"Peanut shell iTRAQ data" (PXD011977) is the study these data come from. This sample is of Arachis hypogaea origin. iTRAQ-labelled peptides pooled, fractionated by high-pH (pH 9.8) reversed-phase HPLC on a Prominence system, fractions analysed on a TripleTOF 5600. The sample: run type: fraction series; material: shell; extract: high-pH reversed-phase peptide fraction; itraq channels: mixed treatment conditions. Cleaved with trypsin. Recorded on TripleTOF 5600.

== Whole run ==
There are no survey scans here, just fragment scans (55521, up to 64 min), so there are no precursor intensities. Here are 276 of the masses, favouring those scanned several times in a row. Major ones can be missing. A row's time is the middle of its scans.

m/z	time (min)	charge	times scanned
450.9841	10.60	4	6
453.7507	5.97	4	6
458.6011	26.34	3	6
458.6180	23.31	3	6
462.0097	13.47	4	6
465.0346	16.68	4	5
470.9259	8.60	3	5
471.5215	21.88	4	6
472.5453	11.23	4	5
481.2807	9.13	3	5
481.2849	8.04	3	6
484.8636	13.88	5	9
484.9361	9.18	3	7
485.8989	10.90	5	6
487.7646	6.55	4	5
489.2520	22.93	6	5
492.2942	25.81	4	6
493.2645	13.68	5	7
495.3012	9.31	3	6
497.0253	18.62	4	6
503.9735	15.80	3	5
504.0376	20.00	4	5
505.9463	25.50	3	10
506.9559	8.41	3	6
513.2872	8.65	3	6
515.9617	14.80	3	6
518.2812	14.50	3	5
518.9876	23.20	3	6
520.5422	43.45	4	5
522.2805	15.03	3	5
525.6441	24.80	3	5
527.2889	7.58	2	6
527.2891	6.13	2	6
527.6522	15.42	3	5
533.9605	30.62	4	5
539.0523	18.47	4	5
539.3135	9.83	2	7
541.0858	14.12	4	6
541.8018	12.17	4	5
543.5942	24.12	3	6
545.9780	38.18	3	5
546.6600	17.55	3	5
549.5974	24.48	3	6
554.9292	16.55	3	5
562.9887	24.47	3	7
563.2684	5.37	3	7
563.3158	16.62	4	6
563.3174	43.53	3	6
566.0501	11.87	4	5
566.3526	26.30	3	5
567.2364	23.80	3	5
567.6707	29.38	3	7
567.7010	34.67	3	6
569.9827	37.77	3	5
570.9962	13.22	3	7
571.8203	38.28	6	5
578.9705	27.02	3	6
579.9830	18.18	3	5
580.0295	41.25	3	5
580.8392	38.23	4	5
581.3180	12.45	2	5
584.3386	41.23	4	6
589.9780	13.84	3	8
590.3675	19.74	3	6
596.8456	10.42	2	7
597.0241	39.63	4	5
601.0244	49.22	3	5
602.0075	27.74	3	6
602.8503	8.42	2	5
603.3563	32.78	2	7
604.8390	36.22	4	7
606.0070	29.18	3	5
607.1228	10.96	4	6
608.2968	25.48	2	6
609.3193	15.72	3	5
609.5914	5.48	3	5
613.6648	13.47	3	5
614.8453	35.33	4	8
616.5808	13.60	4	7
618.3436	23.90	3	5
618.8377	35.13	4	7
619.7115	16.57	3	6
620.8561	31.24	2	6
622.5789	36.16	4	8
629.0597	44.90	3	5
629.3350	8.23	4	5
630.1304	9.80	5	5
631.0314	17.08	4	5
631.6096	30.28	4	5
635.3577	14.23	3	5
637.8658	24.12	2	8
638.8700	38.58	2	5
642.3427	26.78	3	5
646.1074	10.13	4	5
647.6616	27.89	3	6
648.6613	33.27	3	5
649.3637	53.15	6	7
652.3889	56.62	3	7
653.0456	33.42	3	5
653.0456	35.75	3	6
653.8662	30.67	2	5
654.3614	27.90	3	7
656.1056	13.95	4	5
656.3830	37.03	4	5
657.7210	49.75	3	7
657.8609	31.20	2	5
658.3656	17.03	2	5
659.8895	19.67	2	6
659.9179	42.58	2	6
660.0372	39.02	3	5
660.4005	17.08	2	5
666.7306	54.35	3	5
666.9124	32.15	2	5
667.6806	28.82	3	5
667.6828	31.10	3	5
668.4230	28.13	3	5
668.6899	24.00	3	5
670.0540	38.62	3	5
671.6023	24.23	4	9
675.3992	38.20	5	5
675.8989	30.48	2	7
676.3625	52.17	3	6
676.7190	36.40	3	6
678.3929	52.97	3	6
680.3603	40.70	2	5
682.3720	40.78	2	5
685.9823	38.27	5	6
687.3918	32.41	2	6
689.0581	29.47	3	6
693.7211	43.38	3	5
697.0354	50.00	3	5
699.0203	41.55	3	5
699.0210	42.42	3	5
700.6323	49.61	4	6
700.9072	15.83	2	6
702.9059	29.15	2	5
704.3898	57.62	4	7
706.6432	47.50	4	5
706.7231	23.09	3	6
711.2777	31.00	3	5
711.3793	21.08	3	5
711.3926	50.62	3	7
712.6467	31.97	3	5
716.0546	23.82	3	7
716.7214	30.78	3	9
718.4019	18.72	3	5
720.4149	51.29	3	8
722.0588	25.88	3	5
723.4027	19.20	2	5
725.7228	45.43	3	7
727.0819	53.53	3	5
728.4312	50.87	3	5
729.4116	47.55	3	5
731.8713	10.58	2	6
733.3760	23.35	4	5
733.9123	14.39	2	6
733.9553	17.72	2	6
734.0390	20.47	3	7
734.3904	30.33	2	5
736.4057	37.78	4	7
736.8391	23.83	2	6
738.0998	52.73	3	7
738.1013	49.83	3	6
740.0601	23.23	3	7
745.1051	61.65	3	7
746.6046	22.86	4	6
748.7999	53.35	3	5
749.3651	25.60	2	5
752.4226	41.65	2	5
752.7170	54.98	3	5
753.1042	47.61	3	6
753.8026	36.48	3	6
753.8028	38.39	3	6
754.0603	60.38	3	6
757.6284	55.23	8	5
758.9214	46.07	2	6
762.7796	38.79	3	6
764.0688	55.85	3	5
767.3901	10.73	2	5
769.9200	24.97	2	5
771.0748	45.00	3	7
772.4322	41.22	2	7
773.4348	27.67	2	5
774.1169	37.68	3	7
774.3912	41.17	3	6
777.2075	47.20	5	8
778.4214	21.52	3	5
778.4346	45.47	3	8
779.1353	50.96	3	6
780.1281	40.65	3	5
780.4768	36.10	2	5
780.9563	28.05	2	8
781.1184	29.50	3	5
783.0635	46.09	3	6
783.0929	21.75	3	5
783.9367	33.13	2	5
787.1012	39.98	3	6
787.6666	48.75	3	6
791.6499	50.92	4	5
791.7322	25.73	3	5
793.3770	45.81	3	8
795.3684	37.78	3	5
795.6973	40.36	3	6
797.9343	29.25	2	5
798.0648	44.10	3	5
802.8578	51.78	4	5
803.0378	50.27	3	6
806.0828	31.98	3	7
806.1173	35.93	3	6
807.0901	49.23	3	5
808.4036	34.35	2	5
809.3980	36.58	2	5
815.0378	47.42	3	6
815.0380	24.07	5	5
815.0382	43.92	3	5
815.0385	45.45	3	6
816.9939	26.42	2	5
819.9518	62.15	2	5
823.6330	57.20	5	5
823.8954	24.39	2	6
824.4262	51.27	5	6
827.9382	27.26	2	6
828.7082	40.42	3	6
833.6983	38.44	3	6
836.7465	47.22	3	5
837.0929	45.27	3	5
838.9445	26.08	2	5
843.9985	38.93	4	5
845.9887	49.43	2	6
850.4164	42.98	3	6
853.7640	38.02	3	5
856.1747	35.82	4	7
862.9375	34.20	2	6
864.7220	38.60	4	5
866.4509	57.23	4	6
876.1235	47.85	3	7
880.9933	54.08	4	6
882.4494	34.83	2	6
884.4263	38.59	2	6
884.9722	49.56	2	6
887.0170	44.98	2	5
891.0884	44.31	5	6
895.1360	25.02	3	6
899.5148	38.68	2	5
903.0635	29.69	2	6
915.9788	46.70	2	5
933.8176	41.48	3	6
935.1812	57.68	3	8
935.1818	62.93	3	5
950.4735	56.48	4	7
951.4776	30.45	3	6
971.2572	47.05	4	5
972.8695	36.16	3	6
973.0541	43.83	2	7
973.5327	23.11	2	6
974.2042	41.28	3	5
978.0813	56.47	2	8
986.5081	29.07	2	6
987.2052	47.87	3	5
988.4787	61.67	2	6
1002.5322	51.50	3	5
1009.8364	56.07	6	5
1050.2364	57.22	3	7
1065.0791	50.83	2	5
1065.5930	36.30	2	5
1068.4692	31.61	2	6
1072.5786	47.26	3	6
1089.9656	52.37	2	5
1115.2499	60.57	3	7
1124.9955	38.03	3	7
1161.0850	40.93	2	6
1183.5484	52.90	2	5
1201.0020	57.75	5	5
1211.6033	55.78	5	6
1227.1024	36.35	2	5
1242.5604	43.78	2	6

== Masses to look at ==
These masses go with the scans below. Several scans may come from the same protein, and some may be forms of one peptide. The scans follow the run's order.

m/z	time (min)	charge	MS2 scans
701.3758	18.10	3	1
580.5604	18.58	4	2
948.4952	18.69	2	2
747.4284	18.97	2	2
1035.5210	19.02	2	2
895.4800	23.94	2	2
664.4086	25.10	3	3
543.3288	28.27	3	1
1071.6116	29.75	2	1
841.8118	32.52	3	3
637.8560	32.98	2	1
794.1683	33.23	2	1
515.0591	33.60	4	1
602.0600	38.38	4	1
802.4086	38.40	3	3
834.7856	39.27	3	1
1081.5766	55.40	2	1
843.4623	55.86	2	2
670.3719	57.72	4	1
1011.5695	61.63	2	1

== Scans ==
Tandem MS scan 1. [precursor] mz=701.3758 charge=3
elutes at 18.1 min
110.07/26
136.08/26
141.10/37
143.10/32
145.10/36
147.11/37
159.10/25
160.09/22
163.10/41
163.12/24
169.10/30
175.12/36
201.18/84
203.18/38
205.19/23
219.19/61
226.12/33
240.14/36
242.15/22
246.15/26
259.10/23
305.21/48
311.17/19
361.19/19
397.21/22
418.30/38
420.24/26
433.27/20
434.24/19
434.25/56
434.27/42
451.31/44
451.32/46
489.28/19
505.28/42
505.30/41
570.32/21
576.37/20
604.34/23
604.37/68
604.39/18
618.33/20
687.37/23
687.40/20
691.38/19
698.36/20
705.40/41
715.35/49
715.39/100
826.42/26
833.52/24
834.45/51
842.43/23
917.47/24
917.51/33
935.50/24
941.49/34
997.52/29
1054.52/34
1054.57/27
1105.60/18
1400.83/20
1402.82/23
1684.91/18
Matched peaks:
175.12  y1+
489.28  y4+
618.33  y5+
997.52  y9+
1054.52  y10+
434.25  b1+
505.28  b2+
604.37  b3+
705.40  b4+
834.45  b5+
935.50  b6+
1105.60  b8+
698.36  y6-NH3+
826.42  y16-NH3++
687.40  b4-H2O+
576.37  a3+
305.21  intact tag
Rank 1: [iTRAQ8plex]-EAVTETLGGPQPELSNR (confidence 99%)
Source protein: Indole-3-acetic acid-amido synthetase GH3.6 (Ahy_A06g026576, A0A445CKW0)

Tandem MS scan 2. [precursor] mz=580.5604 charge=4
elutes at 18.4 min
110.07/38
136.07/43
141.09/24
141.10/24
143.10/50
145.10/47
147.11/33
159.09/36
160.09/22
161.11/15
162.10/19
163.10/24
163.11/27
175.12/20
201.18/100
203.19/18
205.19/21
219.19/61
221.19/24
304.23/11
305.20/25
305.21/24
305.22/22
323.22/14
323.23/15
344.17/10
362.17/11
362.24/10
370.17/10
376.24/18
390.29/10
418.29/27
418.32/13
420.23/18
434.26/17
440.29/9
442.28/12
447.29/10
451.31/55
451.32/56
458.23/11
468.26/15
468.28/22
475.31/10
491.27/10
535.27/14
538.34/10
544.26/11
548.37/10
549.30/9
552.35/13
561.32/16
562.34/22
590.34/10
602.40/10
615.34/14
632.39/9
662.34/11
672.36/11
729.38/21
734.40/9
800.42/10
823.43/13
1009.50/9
Matched peaks:
451.32  y1+
823.43  y5+
468.28  b1+
615.34  b2+
672.36  b3+
729.38  b4+
800.42  b5+
562.34  y2-H2O+
440.29  a1+
136.07  Y immonium
305.21  intact tag
Rank 1: [iTRAQ8plex]-YFGGATADAVPAAGGEEK[iTRAQ8plex] (confidence 90%)
Source protein: Cytochrome P450 (Ahy_A05g022440, A0A445D0N9)

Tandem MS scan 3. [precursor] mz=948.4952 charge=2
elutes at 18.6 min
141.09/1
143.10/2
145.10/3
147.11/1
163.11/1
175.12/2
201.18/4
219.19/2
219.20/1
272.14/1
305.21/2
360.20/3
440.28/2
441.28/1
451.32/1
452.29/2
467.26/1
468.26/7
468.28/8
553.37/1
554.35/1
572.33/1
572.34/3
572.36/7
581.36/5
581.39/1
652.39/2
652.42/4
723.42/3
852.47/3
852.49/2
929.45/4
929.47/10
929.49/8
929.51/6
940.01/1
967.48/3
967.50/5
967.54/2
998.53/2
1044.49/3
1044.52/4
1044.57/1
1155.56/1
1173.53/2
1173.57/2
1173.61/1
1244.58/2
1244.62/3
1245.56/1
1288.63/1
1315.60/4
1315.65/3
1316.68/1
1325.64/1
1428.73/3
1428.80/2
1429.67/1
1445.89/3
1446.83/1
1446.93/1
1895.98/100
Matched peaks:
175.12  y1+
360.20  y3+
572.34  y5+
929.47  y10+
1044.52  y11+
1173.53  y12+
1244.58  y13+
1315.60  y14+
1428.73  y15+
468.28  b1+
581.36  b2+
652.39  b3+
723.42  b4+
852.47  b5+
967.50  b6+
272.14  y2-NH3+
1155.56  y12-H2O+
440.28  a1+
553.37  a2+
Rank 1: [iTRAQ8plex]-YLAAEN[Deamidated]GGGADLVANR (confidence 99%)
Source protein: Uncharacterized protein (Ahy_A05g021729, A0A445CY69)

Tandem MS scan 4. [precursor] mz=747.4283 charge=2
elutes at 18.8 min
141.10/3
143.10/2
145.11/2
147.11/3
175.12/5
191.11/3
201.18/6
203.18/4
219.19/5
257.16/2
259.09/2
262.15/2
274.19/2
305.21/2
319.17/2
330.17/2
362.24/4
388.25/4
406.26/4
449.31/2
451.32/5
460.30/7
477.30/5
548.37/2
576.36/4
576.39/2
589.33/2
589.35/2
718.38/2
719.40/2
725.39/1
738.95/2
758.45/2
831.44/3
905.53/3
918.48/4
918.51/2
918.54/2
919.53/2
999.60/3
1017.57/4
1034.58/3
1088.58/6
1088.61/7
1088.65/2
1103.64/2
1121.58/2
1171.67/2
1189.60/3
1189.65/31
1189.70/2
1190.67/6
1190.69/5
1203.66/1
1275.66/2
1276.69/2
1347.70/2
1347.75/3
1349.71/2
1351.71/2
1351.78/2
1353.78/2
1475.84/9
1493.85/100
Matched peaks:
175.12  y1+
274.19  y2+
460.30  y4+
589.33  y5+
718.38  y6+
831.44  y7+
918.48  y8+
1017.57  y9+
1088.61  y10+
406.26  b1+
477.30  b2+
576.36  b3+
905.53  b6+
1034.58  b7+
1121.58  b8+
257.16  y2-NH3+
449.31  a2+
548.37  a3+
1493.85  precursor+
Rank 1: [iTRAQ8plex]-TAVSLEESVVR (confidence 99%)
Source protein: Uncharacterized protein (Ahy_A01g004804, A0A445EXA4)

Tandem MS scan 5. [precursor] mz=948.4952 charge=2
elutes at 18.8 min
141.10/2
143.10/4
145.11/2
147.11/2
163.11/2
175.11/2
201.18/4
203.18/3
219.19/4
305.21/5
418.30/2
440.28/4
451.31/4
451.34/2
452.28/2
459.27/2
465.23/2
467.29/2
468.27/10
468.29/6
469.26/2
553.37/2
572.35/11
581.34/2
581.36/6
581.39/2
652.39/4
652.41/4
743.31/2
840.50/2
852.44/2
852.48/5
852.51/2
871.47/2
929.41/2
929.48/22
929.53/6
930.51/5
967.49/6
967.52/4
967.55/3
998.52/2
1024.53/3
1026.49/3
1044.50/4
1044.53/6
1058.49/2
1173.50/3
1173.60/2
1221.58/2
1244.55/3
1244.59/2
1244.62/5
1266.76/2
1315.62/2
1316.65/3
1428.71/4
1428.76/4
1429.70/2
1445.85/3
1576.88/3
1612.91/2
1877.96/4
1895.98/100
The same precursor as scan 3 and at about the same time. The peaks in common include that scan's b5+, b6+, y5+, y10+, y11+, y13+, y14+ and y15+.
Matched peaks:
459.27  y4+
572.35  y5+
929.48  y10+
465.23  y10++
1044.50  y11+
1244.59  y13+
1315.62  y14+
1428.71  y15+
468.27  b1+
581.36  b2+
652.39  b3+
852.48  b5+
967.49  b6+
1024.53  b7+
1026.49  y11-H2O+
440.28  a1+
553.37  a2+
1895.98  precursor+
Rank 1: [iTRAQ8plex]-YLAAEN[Deamidated]GGGADLVANR (confidence 99%)
Source protein: Uncharacterized protein (Ahy_A05g021729, A0A445CY69)

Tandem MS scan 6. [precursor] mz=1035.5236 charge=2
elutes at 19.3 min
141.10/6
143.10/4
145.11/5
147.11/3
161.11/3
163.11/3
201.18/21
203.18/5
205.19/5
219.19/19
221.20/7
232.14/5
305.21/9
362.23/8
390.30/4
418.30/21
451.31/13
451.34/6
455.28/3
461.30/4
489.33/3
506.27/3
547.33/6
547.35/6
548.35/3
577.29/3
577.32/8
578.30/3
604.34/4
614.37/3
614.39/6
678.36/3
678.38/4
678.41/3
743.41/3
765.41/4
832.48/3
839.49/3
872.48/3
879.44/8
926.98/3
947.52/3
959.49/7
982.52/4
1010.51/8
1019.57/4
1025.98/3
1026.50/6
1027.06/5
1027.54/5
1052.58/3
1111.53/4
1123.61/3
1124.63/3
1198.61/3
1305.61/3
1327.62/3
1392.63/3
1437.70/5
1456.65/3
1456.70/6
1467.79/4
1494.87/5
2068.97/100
Matched peaks:
451.31  y1+
614.37  y2+
743.41  y3+
872.48  y4+
959.49  y5+
1305.61  y8+
1392.63  y9+
418.30  b1+
547.33  b2+
678.38  b3+
765.41  b4+
879.44  b5+
1010.51  b6+
1111.53  b7+
1327.62  b9+
1456.65  b10+
390.30  a1+
1026.50  precursor-H2O++
305.21  intact tag
Rank 1: [iTRAQ8plex]-LEMSNMTSEEYK[iTRAQ8plex] (confidence 99%)
Source protein: anthranilate synthase (Ahy_B09g099660, A0A444XUC6)

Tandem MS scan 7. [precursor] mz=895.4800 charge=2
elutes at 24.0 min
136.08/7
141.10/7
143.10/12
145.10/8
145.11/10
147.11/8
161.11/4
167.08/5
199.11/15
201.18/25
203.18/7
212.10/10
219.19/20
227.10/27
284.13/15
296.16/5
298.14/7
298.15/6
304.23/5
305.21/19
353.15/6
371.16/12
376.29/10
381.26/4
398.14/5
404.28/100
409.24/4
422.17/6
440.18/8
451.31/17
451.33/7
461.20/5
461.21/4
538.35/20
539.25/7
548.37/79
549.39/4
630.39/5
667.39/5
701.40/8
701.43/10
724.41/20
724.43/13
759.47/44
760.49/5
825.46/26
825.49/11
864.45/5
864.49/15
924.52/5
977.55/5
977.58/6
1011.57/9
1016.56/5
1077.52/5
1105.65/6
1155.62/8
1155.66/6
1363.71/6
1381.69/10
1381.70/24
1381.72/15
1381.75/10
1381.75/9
Matched peaks: no ion series assigned
Rank 1: no peptide assigned

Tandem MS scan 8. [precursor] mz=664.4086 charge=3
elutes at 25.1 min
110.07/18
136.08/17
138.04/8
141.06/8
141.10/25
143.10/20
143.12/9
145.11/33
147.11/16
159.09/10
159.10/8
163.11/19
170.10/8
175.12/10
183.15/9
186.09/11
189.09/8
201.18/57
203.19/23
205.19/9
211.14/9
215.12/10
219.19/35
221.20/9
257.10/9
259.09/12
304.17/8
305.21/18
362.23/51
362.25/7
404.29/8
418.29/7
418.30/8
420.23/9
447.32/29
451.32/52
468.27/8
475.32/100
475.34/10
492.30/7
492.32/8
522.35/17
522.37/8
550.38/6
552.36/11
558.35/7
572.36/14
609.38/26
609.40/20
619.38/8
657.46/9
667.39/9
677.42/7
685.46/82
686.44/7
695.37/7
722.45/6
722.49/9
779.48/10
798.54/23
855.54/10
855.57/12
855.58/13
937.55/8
Matched peaks:
451.32  y1+
522.35  y2+
609.38  y3+
779.48  y5+
937.55  y7+
362.23  b1+
475.32  b2+
572.36  b3+
685.46  b4+
798.54  b5+
855.57  b6+
447.32  a2+
305.21  intact tag
Rank 1: [iTRAQ8plex]-GIPIIGAGAGTGISAK[iTRAQ8plex] (confidence 99%)
Source protein: Uncharacterized protein (Ahy_A01g004804, A0A445EXA4)

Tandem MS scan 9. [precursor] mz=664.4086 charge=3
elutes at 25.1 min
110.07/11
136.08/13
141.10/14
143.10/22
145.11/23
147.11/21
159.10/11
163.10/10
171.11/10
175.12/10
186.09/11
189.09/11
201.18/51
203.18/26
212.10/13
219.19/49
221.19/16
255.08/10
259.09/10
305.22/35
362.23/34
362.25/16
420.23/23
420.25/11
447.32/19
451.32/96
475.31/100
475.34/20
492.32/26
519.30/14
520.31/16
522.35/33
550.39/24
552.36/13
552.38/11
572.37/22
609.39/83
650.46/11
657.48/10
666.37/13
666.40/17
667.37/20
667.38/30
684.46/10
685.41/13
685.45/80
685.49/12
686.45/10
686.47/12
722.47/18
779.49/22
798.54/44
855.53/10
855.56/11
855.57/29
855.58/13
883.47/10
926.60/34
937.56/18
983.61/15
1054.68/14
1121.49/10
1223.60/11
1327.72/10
The same precursor as scan 8 and at about the same time. Recurring here: that scan's b4+, b5+, b6+, y1+, y2+, y3+, y5+ and y7+.
Matched peaks:
451.32  y1+
522.35  y2+
609.39  y3+
722.47  y4+
779.49  y5+
937.56  y7+
362.23  b1+
475.31  b2+
572.37  b3+
685.45  b4+
798.54  b5+
855.56  b6+
926.60  b7+
983.61  b8+
447.32  a2+
171.11  internal IG
Rank 1: [iTRAQ8plex]-GIPIIGAGAGTGISAK[iTRAQ8plex] (confidence 99%)
Source protein: Uncharacterized protein (Ahy_A01g004804, A0A445EXA4)

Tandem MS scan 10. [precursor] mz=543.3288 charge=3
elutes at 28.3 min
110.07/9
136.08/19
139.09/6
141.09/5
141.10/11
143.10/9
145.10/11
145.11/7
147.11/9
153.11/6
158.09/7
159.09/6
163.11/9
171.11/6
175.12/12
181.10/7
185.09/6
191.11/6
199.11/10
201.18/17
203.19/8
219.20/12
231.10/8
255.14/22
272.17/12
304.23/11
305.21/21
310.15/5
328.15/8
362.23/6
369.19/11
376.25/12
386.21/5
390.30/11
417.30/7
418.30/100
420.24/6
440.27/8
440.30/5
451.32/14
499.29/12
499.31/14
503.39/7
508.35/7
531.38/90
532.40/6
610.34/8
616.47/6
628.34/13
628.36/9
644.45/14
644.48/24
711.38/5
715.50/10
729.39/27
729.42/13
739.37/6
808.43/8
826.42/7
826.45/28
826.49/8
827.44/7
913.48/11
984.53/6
Matched peaks:
175.12  y1+
272.17  y2+
386.21  y3+
499.31  y4+
628.34  y5+
729.39  y6+
826.45  y7+
913.48  y8+
984.53  y9+
418.30  b1+
531.38  b2+
644.45  b3+
715.50  b4+
158.09  y1-NH3+
255.14  y2-NH3+
369.19  y3-NH3+
610.34  y5-H2O+
711.38  y6-H2O+
808.43  y7-H2O+
390.30  a1+
503.39  a2+
616.47  a3+
305.21  intact tag
Rank 1: [iTRAQ8plex]-LLLASPTEINPR (confidence 99%)
Source protein: Uncharacterized protein (Ahy_Scaffold1g106888, A0A444WSZ1)

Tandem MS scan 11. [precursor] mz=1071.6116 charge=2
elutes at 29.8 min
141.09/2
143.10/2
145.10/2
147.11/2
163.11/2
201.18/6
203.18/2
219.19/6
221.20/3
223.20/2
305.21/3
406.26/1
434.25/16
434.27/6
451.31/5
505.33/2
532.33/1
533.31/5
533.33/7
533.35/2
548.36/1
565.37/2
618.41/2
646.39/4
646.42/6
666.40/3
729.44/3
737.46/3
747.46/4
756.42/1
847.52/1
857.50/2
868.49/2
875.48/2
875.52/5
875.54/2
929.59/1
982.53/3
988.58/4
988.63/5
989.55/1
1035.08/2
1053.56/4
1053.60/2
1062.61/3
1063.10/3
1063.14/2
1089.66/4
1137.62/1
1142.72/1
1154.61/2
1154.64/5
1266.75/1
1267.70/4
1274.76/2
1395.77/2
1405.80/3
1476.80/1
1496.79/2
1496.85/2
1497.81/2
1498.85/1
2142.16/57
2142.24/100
Matched peaks:
451.31  y1+
565.37  y2+
666.40  y3+
737.46  y4+
868.49  y5+
982.53  y6+
1053.56  y7+
1154.61  y8+
1267.70  y9+
1395.77  y10+
1496.79  y11+
434.25  b1+
533.33  b2+
646.42  b3+
747.46  b4+
875.52  b5+
988.58  b6+
1089.66  b7+
1476.80  b11+
729.44  b4-H2O+
857.50  b5-H2O+
406.26  a1+
505.33  a2+
618.41  a3+
847.52  a5+
1062.61  precursor-H2O++
1063.10  precursor-NH3++
305.21  intact tag
Rank 1: [iTRAQ8plex]-EVITQITANMATNK[iTRAQ8plex] (confidence 99%)
Source protein: Alpha-mannosidase (Ahy_A01g003960, A0A445EUB7)

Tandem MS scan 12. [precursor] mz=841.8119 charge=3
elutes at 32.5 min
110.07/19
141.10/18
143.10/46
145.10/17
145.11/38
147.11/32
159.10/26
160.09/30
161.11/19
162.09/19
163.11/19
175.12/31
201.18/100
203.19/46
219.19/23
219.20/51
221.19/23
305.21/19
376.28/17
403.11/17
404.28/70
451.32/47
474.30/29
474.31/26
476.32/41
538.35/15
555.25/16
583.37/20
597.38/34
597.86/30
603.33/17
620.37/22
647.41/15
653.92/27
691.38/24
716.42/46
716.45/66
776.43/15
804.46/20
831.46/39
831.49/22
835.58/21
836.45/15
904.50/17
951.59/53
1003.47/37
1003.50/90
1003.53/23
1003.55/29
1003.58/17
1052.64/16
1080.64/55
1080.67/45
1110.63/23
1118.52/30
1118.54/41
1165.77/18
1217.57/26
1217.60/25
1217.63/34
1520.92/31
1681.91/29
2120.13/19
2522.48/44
Matched peaks:
175.12  y1+
474.30  y4+
603.33  y5+
716.42  y6+
831.46  y7+
404.28  b1+
951.59  b3+
1080.64  b4+
597.38  b5++
653.92  b6++
1520.92  b8+
Rank 1: [iTRAQ8plex]-VK[iTRAQ8plex]DELIVDGNDIELVSR at M+1 (confidence 45%) / [iTRAQ8plex]-K[iTRAQ8plex]DVELFM[Oxidation]GVSNEVK[iTRAQ8plex] (confidence 10%)
More than one peptide fits the precursor and some of the fragments.
Source protein: Large ribosomal subunit protein uL6 alpha-beta domain-containing protein (Ahy_A07g032993, A0A444YAE6), if the peptide is right

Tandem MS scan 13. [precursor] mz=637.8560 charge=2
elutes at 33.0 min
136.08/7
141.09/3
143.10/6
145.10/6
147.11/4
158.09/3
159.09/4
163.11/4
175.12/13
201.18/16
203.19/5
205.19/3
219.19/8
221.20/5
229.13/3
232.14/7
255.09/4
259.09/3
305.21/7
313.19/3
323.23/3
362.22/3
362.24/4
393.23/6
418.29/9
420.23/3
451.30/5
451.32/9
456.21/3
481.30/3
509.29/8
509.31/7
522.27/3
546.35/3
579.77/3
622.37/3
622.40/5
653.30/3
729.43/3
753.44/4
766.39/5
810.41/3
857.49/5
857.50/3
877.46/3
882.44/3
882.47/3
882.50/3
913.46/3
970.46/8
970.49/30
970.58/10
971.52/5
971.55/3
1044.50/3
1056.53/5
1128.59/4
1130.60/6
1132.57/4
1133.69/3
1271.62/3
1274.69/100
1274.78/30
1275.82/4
Matched peaks:
175.12  y1+
393.23  y3+
522.27  y4+
653.30  y5+
766.39  y6+
913.46  y7+
509.29  b2+
622.40  b3+
753.44  b4+
882.47  b5+
158.09  y1-NH3+
229.13  y2-NH3+
1274.69  precursor+
Rank 1: [iTRAQ8plex]-GFIMEFAR (confidence 90%)
Source protein: Uncharacterized protein (Ahy_B10g101702, A0A444X097)

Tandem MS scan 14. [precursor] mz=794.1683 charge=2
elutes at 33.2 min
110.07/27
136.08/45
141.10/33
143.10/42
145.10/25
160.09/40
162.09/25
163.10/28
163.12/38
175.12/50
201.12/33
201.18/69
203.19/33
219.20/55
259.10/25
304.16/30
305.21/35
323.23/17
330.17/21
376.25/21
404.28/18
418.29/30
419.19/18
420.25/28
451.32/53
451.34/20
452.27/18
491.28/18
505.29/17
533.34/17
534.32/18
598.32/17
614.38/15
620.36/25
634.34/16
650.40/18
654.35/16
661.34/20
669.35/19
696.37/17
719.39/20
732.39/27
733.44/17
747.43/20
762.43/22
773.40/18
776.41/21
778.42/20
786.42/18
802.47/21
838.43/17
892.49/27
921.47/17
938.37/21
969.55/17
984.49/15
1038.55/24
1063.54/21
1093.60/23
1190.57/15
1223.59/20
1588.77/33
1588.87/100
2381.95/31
Matched peaks: no ion series assigned
Rank 1: unidentified

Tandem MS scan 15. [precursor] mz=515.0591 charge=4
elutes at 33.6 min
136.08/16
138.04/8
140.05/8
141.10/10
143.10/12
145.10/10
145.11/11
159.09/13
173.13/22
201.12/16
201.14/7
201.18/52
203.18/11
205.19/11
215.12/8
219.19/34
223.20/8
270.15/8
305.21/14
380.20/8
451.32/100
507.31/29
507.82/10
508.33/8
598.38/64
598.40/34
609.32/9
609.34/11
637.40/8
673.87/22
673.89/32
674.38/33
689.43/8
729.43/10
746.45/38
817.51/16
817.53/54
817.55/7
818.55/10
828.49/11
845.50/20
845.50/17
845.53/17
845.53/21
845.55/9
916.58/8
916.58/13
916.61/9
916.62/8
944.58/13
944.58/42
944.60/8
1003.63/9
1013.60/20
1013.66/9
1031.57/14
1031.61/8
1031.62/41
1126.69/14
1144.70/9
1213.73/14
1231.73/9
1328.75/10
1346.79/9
Matched peaks:
451.32  y1+
598.38  y2+
689.43  b3+
746.45  b4+
845.53  b5+
944.58  b6+
1031.61  b7+
1144.70  b8+
1231.73  b9+
673.89  b10++
729.43  b4-NH3+
828.49  b5-NH3+
1013.60  b7-H2O+
507.31  b7-H2O++
1126.69  b8-H2O+
1213.73  b9-H2O+
1328.75  b10-H2O+
305.21  intact tag
Rank 1: [iTRAQ8plex]-RVEGVVSLSDIFK[iTRAQ8plex] (confidence 99%)
Source protein: CBS domain-containing protein (Ahy_A01g000941, A0A445ELY7)

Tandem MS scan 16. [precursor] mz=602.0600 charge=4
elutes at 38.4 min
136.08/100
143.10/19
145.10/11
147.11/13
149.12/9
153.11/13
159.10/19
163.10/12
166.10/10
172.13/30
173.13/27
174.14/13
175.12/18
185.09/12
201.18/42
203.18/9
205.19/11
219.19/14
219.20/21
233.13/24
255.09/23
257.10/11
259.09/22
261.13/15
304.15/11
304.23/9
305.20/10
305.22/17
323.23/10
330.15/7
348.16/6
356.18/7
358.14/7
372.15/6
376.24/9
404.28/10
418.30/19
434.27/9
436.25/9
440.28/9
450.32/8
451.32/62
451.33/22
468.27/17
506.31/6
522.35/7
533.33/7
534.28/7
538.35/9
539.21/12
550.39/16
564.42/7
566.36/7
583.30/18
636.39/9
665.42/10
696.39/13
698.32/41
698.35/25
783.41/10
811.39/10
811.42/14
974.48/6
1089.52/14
Matched peaks:
451.32  y1+
550.39  y2+
665.42  y3+
468.27  b1+
583.30  b2+
698.32  b3+
811.42  b4+
974.48  b5+
1089.52  b6+
440.28  a1+
539.21  internal YDPY
136.08  Y immonium
Rank 1: [iTRAQ8plex]-YDDLYDPYYDLDVK[iTRAQ8plex] (confidence 99%)
Source protein: Complex III subunit VII (Ahy_B06g085527, A0A444YUV0)

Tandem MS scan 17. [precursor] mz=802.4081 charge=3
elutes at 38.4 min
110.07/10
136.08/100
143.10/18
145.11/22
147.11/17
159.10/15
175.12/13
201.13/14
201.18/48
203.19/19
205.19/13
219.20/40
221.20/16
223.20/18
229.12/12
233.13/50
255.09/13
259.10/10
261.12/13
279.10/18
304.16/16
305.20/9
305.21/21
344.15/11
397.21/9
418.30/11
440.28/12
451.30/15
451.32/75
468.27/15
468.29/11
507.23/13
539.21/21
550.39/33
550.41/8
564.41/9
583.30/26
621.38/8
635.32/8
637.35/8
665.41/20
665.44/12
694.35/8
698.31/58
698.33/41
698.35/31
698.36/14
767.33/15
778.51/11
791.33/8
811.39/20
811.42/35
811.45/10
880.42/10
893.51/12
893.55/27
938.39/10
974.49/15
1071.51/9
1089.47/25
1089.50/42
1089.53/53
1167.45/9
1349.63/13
The same neutral mass as scan 16, in a different charge state and at about the same time. Shared peaks include that scan's b1+, b2+, b3+, b4+, b5+, y1+, y2+ and y3+.
Matched peaks:
451.32  y1+
550.39  y2+
665.41  y3+
778.51  y4+
893.51  y5+
468.27  b1+
583.30  b2+
698.33  b3+
811.42  b4+
974.49  b5+
1089.50  b6+
1349.63  b8+
1071.51  b6-H2O+
440.28  a1+
344.15  internal DDL
539.21  internal YDPY
136.08  Y immonium
305.21  intact tag
Rank 1: [iTRAQ8plex]-YDDLYDPYYDLDVK[iTRAQ8plex] (confidence 99%)
Source protein: Complex III subunit VII (Ahy_B06g085527, A0A444YUV0)

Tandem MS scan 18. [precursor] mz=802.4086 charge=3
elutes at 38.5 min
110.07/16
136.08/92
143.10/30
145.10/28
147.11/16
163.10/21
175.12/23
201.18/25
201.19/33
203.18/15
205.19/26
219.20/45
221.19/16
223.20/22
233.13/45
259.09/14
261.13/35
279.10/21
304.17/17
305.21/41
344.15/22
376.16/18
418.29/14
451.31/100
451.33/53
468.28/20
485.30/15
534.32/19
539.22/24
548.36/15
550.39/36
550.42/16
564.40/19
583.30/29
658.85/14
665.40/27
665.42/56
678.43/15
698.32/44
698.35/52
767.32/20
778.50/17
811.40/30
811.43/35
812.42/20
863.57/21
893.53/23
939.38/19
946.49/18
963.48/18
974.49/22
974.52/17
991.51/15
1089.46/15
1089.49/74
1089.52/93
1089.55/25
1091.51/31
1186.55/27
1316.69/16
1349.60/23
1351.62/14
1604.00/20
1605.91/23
The same precursor as scan 17 and at about the same time. Shared peaks include that scan's b3+, b5+, b6+, y1+, y2+, y3+, y4+ and y5+.
Matched peaks:
451.31  y1+
550.39  y2+
665.42  y3+
778.50  y4+
893.53  y5+
1316.69  y8+
658.85  y8++
468.28  b1+
583.30  b2+
698.32  b3+
811.40  b4+
974.49  b5+
1089.52  b6+
1186.55  b7+
1349.60  b8+
767.32  internal PYYDLD
136.08  Y immonium
Rank 1: [iTRAQ8plex]-YDDLYDPYYDLDVK[iTRAQ8plex] (confidence 99%)
Source protein: Complex III subunit VII (Ahy_B06g085527, A0A444YUV0)

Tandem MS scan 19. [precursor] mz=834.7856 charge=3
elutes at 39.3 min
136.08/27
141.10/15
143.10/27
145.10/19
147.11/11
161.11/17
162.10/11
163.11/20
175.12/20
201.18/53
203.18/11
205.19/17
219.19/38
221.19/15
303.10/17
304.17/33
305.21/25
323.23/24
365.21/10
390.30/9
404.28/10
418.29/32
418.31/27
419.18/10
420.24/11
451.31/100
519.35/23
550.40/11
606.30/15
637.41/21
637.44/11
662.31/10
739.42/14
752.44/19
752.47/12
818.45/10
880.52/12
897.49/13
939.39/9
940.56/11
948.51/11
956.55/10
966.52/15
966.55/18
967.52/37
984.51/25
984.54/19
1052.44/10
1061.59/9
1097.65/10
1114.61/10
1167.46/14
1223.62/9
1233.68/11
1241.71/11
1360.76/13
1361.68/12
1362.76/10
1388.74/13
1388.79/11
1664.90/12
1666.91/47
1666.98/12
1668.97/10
Matched peaks:
451.31  y1+
637.41  y3+
752.44  y4+
880.52  y5+
967.52  y6+
1114.61  y7+
418.29  b1+
519.35  b2+
739.42  b4+
897.49  b6+
984.54  b7+
1388.74  b11+
966.52  b7-H2O+
390.30  a1+
136.08  Y immonium
305.21  intact tag
Rank 1: [iTRAQ8plex]-ITYGTGSISGFFSQDSVK[iTRAQ8plex] (confidence 99%)
Source protein: Aspartic proteinase (Ahy_B06g080879, A0A444YJE1)

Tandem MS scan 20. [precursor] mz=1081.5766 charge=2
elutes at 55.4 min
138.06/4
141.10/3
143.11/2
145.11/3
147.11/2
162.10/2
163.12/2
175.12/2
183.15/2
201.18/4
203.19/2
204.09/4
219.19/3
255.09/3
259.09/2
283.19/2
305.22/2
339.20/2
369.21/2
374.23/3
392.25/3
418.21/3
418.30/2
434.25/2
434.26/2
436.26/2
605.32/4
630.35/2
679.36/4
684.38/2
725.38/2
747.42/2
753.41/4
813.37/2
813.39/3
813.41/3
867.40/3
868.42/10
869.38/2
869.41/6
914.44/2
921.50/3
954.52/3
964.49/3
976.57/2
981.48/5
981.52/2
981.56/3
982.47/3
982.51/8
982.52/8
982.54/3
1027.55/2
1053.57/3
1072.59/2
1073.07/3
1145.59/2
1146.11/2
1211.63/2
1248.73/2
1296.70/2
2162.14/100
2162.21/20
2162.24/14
Matched peaks:
175.12  y1+
679.36  y5+
921.50  y7+
813.39  b4+
914.44  b5+
418.21  y3-NH3+
1073.07  precursor-NH3++
2162.14  precursor+
Rank 1: [iTRAQ8plex]-SYEETLTILELMPYR (confidence 90%)
Source protein: Large ribosomal subunit protein uL22c (Ahy_B06g080147, A0A444YH59)

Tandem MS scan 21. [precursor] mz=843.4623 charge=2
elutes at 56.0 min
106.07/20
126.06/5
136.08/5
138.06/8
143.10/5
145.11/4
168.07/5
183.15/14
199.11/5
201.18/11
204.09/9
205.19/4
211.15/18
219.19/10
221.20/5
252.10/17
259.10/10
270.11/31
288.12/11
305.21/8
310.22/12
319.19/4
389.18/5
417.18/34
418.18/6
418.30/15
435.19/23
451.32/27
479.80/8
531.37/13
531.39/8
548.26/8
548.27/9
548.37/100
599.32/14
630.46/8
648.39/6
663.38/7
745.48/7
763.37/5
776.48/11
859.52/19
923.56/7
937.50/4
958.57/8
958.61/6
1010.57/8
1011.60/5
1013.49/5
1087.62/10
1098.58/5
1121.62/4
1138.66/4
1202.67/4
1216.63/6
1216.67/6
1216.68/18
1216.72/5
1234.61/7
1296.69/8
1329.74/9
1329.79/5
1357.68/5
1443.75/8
Matched peaks:
451.32  y1+
548.37  y2+
776.48  y4+
923.56  y5+
1010.57  y6+
1138.66  y7+
288.12  b3+
435.19  b4+
548.27  b5+
763.37  b7+
1121.62  y7-NH3+
270.11  b3-H2O+
417.18  b4-H2O+
305.21  intact tag
Rank 1: [Acetyl]-ASSFIQSFIDPK[iTRAQ8plex] (confidence 99%)
Source protein: Complex III subunit VII (Ahy_B06g085527, A0A444YUV0)

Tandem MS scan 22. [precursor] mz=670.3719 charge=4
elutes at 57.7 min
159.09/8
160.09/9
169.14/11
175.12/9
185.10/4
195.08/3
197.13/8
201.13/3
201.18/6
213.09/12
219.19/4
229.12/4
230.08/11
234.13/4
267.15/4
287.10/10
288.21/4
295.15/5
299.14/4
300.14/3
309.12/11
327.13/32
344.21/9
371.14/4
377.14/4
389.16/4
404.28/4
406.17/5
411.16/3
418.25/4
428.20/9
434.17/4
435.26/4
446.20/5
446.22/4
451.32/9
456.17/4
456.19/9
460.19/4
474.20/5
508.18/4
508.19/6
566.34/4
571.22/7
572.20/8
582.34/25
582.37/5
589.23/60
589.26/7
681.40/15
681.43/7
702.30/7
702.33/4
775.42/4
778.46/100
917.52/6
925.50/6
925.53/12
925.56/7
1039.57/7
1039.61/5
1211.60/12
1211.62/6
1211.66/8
Matched peaks: no ion series assigned
Rank 1: unassigned

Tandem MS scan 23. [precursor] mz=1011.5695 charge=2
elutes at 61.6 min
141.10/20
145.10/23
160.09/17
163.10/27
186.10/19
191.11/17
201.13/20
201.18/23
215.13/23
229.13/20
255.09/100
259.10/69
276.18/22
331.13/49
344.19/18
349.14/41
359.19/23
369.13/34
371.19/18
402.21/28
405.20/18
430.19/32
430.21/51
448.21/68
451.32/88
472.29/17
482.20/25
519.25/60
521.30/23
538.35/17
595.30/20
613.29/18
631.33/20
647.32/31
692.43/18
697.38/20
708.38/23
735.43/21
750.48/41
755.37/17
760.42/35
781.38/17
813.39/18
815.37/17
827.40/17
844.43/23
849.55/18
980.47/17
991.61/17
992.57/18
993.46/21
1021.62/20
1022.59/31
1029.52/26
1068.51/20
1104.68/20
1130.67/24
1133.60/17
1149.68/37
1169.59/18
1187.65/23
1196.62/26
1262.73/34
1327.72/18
Matched peaks: no ion series assigned
Rank 1: no peptide assigned

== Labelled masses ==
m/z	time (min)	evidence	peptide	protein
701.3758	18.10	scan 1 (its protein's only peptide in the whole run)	[iTRAQ8plex]-EAVTETLGGPQPELSNR	Indole-3-acetic acid-amido synthetase GH3.6 (A0A445CKW0) (rests on one peptide)
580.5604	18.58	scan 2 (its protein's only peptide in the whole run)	[iTRAQ8plex]-YFGGATADAVPAAGGEEK[iTRAQ8plex]	Cytochrome P450 (A0A445D0N9) (rests on one peptide)
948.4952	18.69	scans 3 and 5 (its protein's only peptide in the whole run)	[iTRAQ8plex]-YLAAEN[Deamidated]GGGADLVANR	Uncharacterized protein (A0A445CY69) (rests on one peptide)
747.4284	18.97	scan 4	[iTRAQ8plex]-TAVSLEESVVR	Uncharacterized protein (A0A445EXA4)
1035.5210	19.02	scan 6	[iTRAQ8plex]-LEMSNMTSEEYK[iTRAQ8plex]	anthranilate synthase (A0A444XUC6)
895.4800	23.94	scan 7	no label	-
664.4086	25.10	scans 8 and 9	[iTRAQ8plex]-GIPIIGAGAGTGISAK[iTRAQ8plex]	Uncharacterized protein (A0A445EXA4)
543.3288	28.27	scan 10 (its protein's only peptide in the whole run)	[iTRAQ8plex]-LLLASPTEINPR	Uncharacterized protein (A0A444WSZ1) (rests on one peptide)
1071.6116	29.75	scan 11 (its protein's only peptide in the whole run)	[iTRAQ8plex]-EVITQITANMATNK[iTRAQ8plex]	Alpha-mannosidase (A0A445EUB7) (rests on one peptide)
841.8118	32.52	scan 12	[iTRAQ8plex]-VK[iTRAQ8plex]DELIVDGNDIELVSR at M+1 (only a guess)	Large ribosomal subunit protein uL6 alpha-beta domain-containing protein (A0A444YAE6), if the peptide is right
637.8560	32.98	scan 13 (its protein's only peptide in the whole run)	[iTRAQ8plex]-GFIMEFAR	Uncharacterized protein (A0A444X097) (rests on one peptide)
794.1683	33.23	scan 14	no label	-
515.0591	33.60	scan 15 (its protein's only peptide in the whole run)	[iTRAQ8plex]-RVEGVVSLSDIFK[iTRAQ8plex]	CBS domain-containing protein (A0A445ELY7) (rests on one peptide)
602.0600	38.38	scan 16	[iTRAQ8plex]-YDDLYDPYYDLDVK[iTRAQ8plex]	Complex III subunit VII (A0A444YUV0)
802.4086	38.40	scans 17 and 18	[iTRAQ8plex]-YDDLYDPYYDLDVK[iTRAQ8plex]	Complex III subunit VII (A0A444YUV0)
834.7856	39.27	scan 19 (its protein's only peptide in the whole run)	[iTRAQ8plex]-ITYGTGSISGFFSQDSVK[iTRAQ8plex]	Aspartic proteinase (A0A444YJE1) (rests on one peptide)
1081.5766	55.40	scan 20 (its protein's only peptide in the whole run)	[iTRAQ8plex]-SYEETLTILELMPYR	Large ribosomal subunit protein uL22c (A0A444YH59) (rests on one peptide)
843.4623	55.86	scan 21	[Acetyl]-ASSFIQSFIDPK[iTRAQ8plex]	Complex III subunit VII (A0A444YUV0)
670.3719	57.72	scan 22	no label	-
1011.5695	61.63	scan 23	no label	-

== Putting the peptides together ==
- Scans 4, 8 and 9: 2 peptides of Uncharacterized protein (Ahy_A01g004804, A0A445EXA4). These scans cover residues 587-602 and 763-773 of its 873 residues.
- Scans 16, 17, 18 and 21: 2 peptides of Complex III subunit VII (Ahy_B06g085527, A0A444YUV0). These scans cover residues 2-13 and 36-49 of its 140 residues.